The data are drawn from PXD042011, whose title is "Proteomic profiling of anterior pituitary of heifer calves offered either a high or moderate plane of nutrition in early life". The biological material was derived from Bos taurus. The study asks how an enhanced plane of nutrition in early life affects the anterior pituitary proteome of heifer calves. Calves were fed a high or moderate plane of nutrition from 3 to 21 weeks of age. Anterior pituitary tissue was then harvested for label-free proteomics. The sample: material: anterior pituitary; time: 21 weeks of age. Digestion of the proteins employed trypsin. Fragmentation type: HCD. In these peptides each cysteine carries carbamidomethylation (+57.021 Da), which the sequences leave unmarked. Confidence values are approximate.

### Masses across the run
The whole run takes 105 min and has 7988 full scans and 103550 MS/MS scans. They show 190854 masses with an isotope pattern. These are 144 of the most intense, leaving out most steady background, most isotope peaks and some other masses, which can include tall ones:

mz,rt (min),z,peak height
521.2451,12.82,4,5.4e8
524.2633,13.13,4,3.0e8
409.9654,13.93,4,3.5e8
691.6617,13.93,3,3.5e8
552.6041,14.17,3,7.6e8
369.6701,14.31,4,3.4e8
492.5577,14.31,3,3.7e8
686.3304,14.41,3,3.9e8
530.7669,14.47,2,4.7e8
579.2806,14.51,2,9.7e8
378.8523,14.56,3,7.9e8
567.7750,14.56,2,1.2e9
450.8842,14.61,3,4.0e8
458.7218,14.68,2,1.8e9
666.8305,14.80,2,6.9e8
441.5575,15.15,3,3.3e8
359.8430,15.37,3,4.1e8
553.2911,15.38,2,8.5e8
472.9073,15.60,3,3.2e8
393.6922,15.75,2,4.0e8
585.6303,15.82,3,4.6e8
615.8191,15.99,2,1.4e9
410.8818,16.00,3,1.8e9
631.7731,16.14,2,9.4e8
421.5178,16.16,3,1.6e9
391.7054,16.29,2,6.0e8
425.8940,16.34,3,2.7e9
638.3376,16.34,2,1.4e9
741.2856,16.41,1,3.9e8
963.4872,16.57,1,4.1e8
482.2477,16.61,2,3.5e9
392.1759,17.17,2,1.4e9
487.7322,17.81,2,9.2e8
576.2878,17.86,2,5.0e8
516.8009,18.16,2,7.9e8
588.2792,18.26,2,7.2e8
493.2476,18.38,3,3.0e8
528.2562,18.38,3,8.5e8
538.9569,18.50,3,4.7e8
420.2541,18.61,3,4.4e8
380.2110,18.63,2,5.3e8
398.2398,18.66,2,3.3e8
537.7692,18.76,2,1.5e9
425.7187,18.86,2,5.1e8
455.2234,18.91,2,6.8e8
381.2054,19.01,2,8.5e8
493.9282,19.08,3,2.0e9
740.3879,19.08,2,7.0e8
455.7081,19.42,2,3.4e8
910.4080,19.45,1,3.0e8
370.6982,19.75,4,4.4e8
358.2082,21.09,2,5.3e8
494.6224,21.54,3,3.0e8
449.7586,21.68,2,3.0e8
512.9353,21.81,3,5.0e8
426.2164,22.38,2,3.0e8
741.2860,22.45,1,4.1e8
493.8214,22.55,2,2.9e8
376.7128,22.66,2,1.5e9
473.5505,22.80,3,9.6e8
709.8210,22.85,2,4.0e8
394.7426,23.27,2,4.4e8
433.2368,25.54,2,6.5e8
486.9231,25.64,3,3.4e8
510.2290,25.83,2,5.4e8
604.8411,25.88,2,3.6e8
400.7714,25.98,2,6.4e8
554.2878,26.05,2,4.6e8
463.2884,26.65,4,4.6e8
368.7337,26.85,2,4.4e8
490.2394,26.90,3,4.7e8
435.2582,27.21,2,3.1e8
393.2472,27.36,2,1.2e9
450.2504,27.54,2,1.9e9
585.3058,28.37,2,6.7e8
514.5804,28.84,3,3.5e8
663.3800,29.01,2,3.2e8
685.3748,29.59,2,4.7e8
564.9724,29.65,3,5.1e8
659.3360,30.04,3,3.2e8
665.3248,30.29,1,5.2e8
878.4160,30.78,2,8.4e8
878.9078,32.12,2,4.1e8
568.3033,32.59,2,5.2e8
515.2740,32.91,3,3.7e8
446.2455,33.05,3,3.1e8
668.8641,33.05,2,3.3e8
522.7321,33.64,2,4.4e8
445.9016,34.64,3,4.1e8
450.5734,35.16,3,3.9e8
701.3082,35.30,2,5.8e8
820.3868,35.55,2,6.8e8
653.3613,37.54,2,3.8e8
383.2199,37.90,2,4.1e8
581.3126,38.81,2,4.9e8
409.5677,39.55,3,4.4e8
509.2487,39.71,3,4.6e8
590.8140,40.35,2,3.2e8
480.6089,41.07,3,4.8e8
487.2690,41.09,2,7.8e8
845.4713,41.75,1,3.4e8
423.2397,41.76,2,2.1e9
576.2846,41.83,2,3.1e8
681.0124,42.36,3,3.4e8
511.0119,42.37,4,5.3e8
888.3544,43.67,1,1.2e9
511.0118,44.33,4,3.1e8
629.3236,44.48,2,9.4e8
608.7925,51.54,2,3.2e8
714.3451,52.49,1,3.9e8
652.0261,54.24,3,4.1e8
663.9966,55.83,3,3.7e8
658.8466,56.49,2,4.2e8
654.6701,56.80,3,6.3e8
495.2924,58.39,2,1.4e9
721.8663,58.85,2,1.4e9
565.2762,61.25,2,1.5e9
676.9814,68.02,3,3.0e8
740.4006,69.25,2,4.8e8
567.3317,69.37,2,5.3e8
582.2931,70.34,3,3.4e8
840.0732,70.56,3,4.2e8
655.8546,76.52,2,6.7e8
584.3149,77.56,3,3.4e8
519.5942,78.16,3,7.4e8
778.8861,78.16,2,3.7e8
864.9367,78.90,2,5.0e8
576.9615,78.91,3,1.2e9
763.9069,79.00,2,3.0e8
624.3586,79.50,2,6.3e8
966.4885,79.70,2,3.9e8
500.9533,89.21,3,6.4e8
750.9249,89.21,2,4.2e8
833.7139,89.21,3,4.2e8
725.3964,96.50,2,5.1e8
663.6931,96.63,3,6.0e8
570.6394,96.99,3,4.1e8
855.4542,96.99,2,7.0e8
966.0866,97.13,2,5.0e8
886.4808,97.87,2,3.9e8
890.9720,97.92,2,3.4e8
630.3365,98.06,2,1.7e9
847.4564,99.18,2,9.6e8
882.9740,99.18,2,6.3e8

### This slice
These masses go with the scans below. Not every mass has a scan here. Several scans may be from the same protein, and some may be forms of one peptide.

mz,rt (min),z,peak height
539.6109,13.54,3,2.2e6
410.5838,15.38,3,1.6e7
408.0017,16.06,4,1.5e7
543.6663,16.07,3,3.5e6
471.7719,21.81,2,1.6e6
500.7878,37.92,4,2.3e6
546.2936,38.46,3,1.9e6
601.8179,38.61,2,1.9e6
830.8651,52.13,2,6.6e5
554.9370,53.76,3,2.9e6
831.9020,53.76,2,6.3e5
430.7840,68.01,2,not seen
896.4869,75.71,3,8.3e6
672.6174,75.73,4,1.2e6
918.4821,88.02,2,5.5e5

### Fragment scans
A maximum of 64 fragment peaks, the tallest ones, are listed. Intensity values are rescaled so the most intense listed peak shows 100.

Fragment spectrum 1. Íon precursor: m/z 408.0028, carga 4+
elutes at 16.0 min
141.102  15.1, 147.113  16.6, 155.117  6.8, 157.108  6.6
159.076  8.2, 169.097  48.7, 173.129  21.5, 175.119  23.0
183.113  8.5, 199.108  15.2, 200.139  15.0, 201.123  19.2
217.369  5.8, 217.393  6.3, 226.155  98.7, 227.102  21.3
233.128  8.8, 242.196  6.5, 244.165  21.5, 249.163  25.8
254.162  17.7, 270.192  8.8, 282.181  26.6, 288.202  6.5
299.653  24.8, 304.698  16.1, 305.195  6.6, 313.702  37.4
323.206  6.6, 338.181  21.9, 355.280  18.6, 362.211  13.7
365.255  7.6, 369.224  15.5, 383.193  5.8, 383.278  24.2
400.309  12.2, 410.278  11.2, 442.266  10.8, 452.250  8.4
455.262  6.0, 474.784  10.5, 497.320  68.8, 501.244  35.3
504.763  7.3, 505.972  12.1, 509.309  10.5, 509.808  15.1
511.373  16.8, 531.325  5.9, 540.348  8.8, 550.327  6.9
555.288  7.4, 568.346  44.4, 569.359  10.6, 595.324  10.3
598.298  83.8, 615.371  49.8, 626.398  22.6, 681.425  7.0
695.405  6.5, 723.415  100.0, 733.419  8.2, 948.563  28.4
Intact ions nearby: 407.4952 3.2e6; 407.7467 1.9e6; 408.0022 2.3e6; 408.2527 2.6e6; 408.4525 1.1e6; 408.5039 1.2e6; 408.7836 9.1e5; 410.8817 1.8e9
First choice: LSAKPALPKPEPRPK - 99%
Interpreted peaks:
| m/z | ion |
|---|---|
| 147.113 | y1 |
| 244.165 | y2 |
| 497.320 | y4 |
| 723.415 | y6 |
| 362.211 | y6^2 |
| 948.563 | y8 |
| 474.784 | y8^2 |
| 531.325 | y9^2 |
| 505.972 | y14^3 |
| 201.123 | b2 |
| 568.346 | b6 |
| 681.425 | b7 |
| 615.371 | b12^2 |
| 226.155 | y2-H2O |
| 183.113 | b2-H2O |
| 173.129 | a2 |
| 540.348 | a6 |
| 282.181 | PAL internal |
| 323.206 | PKP internal |
| 410.278 | KPAL internal |
| 452.250 | PKPE internal |

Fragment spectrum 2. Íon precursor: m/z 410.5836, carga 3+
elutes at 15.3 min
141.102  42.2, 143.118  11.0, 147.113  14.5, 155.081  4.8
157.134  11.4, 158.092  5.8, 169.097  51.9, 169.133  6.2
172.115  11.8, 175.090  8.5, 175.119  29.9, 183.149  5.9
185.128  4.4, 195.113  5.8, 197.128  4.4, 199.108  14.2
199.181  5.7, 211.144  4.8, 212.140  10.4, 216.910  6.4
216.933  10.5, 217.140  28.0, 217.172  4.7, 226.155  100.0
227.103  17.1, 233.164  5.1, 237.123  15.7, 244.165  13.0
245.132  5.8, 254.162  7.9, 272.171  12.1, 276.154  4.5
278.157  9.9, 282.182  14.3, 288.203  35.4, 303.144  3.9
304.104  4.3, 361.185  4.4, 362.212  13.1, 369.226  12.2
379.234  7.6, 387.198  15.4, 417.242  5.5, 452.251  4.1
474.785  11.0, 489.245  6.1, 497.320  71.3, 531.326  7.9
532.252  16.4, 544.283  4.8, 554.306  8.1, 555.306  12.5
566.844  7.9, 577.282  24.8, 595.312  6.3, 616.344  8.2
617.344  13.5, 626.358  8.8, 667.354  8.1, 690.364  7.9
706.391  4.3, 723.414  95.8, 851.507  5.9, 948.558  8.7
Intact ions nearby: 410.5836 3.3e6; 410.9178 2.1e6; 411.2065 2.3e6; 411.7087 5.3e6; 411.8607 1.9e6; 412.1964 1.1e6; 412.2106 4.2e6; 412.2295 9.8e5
Compared with scan 1, this peptide measures about 399.25 Da lighter. Recurring here: that scan's y1, y2, y4, y6, y6^2, y8, y8^2 and y9^2. Moved by the same mass: that scan's b6 to 169.097 (b2 here).
First choice: PALPKPEPRPK - 99%
Interpreted peaks:
| m/z | ion |
|---|---|
| 147.113 | y1 |
| 244.165 | y2 |
| 497.320 | y4 |
| 626.358 | y5 |
| 723.414 | y6 |
| 362.212 | y6^2 |
| 851.507 | y7 |
| 948.558 | y8 |
| 474.785 | y8^2 |
| 531.326 | y9^2 |
| 566.844 | y10^2 |
| 169.097 | b2 |
| 282.182 | b3 |
| 379.234 | b4 |
| 226.155 | y2-H2O |
| 706.391 | y6-NH3 |
| 141.102 | a2 |
| 452.251 | PKPE internal |

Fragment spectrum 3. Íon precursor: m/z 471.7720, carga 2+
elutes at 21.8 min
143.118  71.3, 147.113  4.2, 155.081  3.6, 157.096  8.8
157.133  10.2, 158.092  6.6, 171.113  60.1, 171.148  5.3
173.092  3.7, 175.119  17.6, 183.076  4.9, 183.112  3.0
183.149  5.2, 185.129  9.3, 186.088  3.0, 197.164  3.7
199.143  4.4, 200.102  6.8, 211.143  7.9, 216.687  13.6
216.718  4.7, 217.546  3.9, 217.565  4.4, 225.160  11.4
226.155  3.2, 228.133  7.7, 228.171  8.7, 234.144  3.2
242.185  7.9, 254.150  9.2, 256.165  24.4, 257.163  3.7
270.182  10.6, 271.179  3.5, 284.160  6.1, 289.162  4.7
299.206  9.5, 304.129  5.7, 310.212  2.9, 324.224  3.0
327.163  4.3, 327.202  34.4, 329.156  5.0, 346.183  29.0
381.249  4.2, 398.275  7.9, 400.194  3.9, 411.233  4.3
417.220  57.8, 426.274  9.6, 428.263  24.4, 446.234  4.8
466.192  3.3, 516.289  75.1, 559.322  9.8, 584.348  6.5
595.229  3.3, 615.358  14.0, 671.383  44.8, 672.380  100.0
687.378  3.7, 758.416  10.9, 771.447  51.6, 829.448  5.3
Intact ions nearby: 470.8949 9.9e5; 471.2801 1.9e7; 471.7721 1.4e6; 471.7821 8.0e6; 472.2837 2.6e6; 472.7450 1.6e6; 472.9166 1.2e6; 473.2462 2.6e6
First choice: LAAQLEAAR - 90%
Interpreted peaks:
| m/z | ion |
|---|---|
| 175.119 | y1 |
| 446.234 | y4 |
| 559.322 | y5 |
| 687.378 | y6 |
| 758.416 | y7 |
| 829.448 | y8 |
| 185.129 | b2 |
| 256.165 | b3 |
| 158.092 | y1-NH3 |
| 157.133 | a2 |
| 228.171 | a3 |
Likely interfering peptide: AVVGVVAGGGR, 2+, precursor 471.28. Ions: b2 171.113, b3 270.182, y3 289.162, b4 327.202, y4 346.183, y5 417.220, b5 426.274, y6 516.289, y7 615.358, y8 672.380, y9 771.447

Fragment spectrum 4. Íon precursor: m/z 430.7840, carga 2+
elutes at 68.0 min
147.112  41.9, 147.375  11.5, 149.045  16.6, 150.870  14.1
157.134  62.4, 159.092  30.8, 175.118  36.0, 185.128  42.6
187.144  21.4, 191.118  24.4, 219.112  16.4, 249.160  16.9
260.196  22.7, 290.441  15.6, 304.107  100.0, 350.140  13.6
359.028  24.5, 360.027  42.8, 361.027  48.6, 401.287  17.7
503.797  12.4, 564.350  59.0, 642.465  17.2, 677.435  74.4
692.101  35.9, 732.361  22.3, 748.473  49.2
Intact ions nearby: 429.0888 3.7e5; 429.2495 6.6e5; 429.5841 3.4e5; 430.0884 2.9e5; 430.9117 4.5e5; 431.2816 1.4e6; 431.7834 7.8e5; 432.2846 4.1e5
First choice: FAVALVLK - 90%
Interpreted peaks:
| m/z | ion |
|---|---|
| 147.112 | y1 |
| 260.196 | y2 |
| 642.465 | y6 |
| 219.112 | b2 |
| 191.118 | a2 |

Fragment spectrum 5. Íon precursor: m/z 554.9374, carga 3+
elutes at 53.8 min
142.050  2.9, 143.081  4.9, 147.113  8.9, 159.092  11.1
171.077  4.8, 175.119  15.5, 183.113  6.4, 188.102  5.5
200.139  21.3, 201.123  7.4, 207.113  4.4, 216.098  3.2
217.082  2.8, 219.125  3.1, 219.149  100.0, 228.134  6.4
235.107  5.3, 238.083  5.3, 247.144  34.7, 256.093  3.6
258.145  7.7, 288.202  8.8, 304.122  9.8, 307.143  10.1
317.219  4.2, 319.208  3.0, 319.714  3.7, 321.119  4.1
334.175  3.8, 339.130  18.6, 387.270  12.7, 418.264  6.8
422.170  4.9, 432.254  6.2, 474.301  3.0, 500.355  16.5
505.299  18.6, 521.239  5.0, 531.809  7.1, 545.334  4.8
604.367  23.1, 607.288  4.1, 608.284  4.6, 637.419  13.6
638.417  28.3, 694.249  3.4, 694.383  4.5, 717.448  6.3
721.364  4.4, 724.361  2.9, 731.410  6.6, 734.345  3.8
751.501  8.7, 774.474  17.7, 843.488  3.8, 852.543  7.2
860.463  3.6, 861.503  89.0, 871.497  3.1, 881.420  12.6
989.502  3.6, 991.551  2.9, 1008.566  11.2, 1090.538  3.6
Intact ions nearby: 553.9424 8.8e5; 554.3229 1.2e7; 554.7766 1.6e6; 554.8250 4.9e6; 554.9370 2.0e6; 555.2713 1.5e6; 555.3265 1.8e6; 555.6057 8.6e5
First choice: NTEDLTEEWLREK - 90%
Interpreted peaks:
| m/z | ion |
|---|---|
| 147.113 | y1 |
| 432.254 | y3 |
| 545.334 | y4 |
| 731.410 | y5 |
| 860.463 | y6 |
| 989.502 | y7 |
| 1090.538 | y8 |
| 724.361 | y11^2 |
| 216.098 | b2 |
| 258.145 | y2-H2O |
| 188.102 | a2 |
| 159.092 | imm(W) |

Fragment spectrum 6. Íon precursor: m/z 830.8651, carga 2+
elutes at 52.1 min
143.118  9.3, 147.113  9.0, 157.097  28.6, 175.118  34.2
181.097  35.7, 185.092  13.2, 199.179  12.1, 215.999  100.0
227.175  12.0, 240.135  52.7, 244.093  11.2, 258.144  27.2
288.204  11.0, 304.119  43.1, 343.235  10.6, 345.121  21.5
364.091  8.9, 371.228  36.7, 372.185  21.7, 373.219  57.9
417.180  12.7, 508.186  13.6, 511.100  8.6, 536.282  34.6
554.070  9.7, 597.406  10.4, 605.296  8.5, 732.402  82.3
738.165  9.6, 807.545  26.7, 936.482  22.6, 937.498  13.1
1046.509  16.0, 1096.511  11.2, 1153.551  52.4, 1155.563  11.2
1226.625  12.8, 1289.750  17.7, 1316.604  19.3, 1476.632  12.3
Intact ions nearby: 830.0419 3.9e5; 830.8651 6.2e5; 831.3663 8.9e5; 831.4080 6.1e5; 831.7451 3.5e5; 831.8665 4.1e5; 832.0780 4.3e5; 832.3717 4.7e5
First choice: SPCYGCGFPVYPTR - 99%
Interpreted peaks:
| m/z | ion |
|---|---|
| 175.118 | y1 |
| 373.219 | y3 |
| 536.282 | y4 |
| 732.402 | y6 |
| 936.482 | y8 |
| 1096.511 | y9 |
| 1153.551 | y10 |
| 1316.604 | y11 |
| 1476.632 | y12 |
| 185.092 | b2 |
| 345.121 | b3 |
| 508.186 | b4 |
| 157.097 | a2 |

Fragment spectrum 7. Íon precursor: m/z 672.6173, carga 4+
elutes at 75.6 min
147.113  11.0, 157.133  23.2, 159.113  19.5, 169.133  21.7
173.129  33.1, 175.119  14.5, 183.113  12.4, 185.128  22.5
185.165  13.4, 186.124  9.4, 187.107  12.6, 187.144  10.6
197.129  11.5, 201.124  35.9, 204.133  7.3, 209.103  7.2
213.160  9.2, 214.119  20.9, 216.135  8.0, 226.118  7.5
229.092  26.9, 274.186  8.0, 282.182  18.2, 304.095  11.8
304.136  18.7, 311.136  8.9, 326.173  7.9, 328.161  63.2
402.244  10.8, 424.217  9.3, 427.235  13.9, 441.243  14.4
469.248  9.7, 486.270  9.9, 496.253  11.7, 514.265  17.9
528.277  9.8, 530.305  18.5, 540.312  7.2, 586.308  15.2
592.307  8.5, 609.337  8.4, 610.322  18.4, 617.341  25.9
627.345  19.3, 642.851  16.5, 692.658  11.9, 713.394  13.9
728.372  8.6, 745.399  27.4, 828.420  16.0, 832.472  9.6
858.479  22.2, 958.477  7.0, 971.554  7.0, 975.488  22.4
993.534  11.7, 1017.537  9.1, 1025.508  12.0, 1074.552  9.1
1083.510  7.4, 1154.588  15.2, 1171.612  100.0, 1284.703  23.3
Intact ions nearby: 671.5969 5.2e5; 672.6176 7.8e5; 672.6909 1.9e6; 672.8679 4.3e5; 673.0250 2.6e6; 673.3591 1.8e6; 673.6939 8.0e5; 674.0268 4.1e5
First choice: IAVSKPN(deam)GPQPQADLQALLQSGAQVR - 85%; alternatively something else - 15%
Interpreted peaks:
| m/z | ion |
|---|---|
| 175.119 | y1 |
| 274.186 | y2 |
| 402.244 | y3 |
| 530.305 | y5 |
| 617.341 | y6 |
| 745.399 | y7 |
| 858.479 | y8 |
| 971.554 | y9 |
| 185.128 | b2 |
| 993.534 | b10 |
| 728.372 | y7-NH3 |
| 157.133 | a2 |

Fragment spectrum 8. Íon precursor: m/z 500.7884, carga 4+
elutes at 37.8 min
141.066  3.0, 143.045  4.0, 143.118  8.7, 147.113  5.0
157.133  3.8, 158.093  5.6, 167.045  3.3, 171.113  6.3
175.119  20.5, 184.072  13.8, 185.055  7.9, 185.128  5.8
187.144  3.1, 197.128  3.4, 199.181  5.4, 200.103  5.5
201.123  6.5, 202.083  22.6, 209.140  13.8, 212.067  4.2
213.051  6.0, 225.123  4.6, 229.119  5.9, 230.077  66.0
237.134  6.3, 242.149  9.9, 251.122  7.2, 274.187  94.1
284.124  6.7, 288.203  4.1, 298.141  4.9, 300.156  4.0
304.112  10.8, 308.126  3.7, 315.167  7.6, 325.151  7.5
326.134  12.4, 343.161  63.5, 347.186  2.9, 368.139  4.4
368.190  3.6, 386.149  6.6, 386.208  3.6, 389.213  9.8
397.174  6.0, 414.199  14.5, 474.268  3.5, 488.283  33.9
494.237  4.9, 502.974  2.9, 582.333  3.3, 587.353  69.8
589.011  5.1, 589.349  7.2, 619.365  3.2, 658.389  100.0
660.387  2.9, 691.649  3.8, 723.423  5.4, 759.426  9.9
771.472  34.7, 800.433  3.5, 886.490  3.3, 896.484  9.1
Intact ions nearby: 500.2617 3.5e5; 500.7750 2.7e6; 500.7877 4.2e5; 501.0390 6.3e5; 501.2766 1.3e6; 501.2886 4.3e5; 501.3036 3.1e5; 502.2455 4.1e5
First choice: HVQELRPIARPNPGFLR - 90%
Interpreted peaks:
| m/z | ion |
|---|---|
| 175.119 | y1 |
| 288.203 | y2 |
| 589.349 | y5 |
| 800.433 | y7 |
| 619.365 | y11^2 |
| 502.974 | y13^3 |
| 237.134 | b2 |
| 494.237 | b4 |
| 158.093 | y1-NH3 |
| 347.186 | b3-H2O |
| 209.140 | a2 |
Likely interfering peptide: NDLAVVDVR, 2+, precursor 500.77. Ions: b2 230.077, y2 274.187, b3 343.161, y3 389.213, b4 414.199, y4 488.283, y5 587.353, y6 658.389, y7 771.472

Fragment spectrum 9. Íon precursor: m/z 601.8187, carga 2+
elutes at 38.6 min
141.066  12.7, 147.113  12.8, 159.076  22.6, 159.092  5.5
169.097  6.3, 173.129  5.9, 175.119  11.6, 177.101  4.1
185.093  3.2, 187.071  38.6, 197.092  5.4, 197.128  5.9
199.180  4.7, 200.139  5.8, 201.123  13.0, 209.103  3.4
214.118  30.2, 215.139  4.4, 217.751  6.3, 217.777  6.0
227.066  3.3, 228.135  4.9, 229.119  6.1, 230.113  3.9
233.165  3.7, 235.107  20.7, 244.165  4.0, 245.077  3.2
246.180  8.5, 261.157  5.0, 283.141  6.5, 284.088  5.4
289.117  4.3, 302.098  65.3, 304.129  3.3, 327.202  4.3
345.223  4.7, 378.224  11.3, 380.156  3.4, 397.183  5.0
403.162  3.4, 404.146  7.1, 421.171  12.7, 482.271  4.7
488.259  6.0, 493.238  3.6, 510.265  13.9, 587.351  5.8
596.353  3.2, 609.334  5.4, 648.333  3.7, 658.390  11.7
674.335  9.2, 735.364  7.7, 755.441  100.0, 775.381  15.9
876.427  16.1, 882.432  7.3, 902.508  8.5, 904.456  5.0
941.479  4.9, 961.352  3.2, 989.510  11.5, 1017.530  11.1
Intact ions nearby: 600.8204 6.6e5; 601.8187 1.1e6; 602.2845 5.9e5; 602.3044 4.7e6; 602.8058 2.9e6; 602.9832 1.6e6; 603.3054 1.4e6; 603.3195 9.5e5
First choice: VNLTTWNQAR - 99%
Interpreted peaks:
| m/z | ion |
|---|---|
| 175.119 | y1 |
| 488.259 | y4 |
| 674.335 | y5 |
| 775.381 | y6 |
| 876.427 | y7 |
| 989.510 | y8 |
| 214.118 | b2 |
| 327.202 | b3 |
| 197.092 | b2-NH3 |
| 159.092 | imm(W) |

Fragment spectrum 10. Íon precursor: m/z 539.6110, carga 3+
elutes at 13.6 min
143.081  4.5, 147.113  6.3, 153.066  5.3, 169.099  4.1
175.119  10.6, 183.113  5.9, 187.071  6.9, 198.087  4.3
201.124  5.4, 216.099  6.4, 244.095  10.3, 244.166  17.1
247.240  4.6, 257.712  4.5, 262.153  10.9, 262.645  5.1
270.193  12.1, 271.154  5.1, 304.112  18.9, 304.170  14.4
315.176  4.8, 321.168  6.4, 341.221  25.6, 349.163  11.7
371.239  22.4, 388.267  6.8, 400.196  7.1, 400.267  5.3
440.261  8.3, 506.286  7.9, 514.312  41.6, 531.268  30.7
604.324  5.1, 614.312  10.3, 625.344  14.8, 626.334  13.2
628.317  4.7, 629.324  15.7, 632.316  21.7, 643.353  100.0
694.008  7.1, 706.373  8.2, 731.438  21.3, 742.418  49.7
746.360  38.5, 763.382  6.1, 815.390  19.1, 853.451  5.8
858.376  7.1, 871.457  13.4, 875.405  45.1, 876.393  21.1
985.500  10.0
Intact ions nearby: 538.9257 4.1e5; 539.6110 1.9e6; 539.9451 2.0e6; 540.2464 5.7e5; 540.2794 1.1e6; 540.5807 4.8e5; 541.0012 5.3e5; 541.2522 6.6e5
First choice: RITCTNEVENRPK - 99%
Interpreted peaks:
| m/z | ion |
|---|---|
| 147.113 | y1 |
| 244.166 | y2 |
| 400.267 | y3 |
| 514.312 | y4 |
| 643.353 | y5 |
| 742.418 | y6 |
| 871.457 | y7 |
| 985.500 | y8 |
| 270.193 | b2 |
| 371.239 | b3 |
| 531.268 | b4 |
| 632.316 | b5 |
| 746.360 | b6 |
| 875.405 | b7 |
| 625.344 | y5-H2O |
| 626.334 | y5-NH3 |
| 853.451 | y7-H2O |
| 614.312 | b5-H2O |
| 858.376 | b7-NH3 |
| 604.324 | a5 |
| 198.087 | TN-H2O internal |
| 216.099 | TN internal |
| 400.196 | ENR internal |

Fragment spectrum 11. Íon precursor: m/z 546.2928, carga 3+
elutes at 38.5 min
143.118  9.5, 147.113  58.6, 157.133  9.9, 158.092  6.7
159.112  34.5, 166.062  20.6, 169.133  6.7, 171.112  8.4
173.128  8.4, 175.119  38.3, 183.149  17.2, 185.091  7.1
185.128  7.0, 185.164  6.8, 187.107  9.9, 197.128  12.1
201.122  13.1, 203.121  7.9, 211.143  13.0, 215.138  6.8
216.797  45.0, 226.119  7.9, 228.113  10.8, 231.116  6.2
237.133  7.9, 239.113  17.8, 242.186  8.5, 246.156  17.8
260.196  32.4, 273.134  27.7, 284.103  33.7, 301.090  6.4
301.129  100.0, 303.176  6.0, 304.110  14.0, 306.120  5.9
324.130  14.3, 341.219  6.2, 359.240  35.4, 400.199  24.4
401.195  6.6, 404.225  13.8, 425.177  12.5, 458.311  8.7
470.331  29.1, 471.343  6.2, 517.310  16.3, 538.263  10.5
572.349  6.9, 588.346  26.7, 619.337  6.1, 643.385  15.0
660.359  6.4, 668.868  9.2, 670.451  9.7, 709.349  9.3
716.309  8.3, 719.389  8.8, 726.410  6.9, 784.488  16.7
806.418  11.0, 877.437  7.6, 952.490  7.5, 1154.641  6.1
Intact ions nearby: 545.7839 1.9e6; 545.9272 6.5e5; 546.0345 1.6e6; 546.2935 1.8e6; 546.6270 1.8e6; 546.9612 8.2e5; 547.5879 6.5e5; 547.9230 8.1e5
First choice: YHVMANHNSLPILK - 99%
Interpreted peaks:
| m/z | ion |
|---|---|
| 147.113 | y1 |
| 260.196 | y2 |
| 470.331 | y4 |
| 670.451 | y6 |
| 784.488 | y7 |
| 619.337 | y11^2 |
| 668.868 | y12^2 |
| 301.129 | b2 |
| 400.199 | b3 |
| 716.309 | b6 |
| 242.186 | y2-H2O |
| 660.359 | y12-NH3^2 |
| 273.134 | a2 |
Likely interfering peptide: SVEDAQEASMALTQR, 3+, precursor 545.93. Ions: y1 175.119, b2 187.107, y2 303.176, y3 404.225, y4 517.310, y5 588.346, y6 719.389, y7 806.418

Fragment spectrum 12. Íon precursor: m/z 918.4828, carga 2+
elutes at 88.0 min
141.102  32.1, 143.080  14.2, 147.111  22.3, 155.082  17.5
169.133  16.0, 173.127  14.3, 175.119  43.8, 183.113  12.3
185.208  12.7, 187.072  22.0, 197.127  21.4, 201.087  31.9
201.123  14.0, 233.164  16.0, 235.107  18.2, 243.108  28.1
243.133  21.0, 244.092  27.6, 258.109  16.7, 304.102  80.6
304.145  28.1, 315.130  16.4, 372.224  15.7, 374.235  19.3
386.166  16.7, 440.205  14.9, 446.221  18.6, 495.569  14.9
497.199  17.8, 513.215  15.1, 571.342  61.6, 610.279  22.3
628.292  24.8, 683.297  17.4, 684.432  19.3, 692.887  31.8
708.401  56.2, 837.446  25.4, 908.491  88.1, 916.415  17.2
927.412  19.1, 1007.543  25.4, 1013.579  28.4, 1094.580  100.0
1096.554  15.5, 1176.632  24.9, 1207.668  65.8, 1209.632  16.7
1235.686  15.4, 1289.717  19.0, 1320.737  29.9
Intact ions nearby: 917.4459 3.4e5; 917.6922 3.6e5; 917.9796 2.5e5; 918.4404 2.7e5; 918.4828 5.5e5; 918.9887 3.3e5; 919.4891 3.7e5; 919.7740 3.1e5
First choice: EAADQLLSVAEGSYLIR selected as M+1 - 99%
Interpreted peaks:
| m/z | ion |
|---|---|
| 175.119 | y1 |
| 708.401 | y6 |
| 837.446 | y7 |
| 908.491 | y8 |
| 1007.543 | y9 |
| 1094.580 | y10 |
| 1207.668 | y11 |
| 1320.737 | y12 |
| 201.087 | b2 |
| 628.292 | b6 |
| 497.199 | b5-H2O |
| 610.279 | b6-H2O |
| 258.109 | AAD internal |
| 315.130 | ADQ internal |
| 386.166 | AADQ internal |

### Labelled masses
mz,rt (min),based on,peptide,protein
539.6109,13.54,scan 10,RITCTNEVENRPK,CHN1
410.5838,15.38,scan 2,PALPKPEPRPK,HMGN4
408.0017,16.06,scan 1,LSAKPALPKPEPRPK,HMGN4
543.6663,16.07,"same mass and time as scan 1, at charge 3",LSAKPALPKPEPRPK,HMGN4
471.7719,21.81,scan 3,LAAQLEAAR,SSH3
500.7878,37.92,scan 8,HVQELRPIARPNPGFLR,SSH3
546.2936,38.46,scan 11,YHVMANHNSLPILK,ZNF512
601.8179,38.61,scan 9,VNLTTWNQAR,GTF2F1
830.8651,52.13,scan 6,SPCYGCGFPVYPTR,SHFL
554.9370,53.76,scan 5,NTEDLTEEWLREK,GMFB
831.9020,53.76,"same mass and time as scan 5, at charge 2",NTEDLTEEWLREK,GMFB
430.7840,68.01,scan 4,FAVALVLK,COMMD5
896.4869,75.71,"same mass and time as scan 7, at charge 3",IAVSKPN(deam)GPQPQADLQALLQSGAQVR,PLD3
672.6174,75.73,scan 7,IAVSKPN(deam)GPQPQADLQALLQSGAQVR,PLD3
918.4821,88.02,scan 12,EAADQLLSVAEGSYLIR selected as M+1,CHN1

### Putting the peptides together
- Scans 1 and 2: 2 peptides of High mobility group nucleosome-binding domain-containing protein 4 (HMGN4, Q2YDK4). These scans cover residues 28-42 of its 90 residues.
- Scans 3 and 8: 2 peptides of protein-serine/threonine phosphatase (SSH3, A6QLP9). These scans cover residues 113-121 and 440-456 of its 649 residues.
- Scans 10 and 12: 2 peptides of Chimaerin (CHN1, A7Z037). These scans cover residues 32-44 and 57-73 of its 459 residues.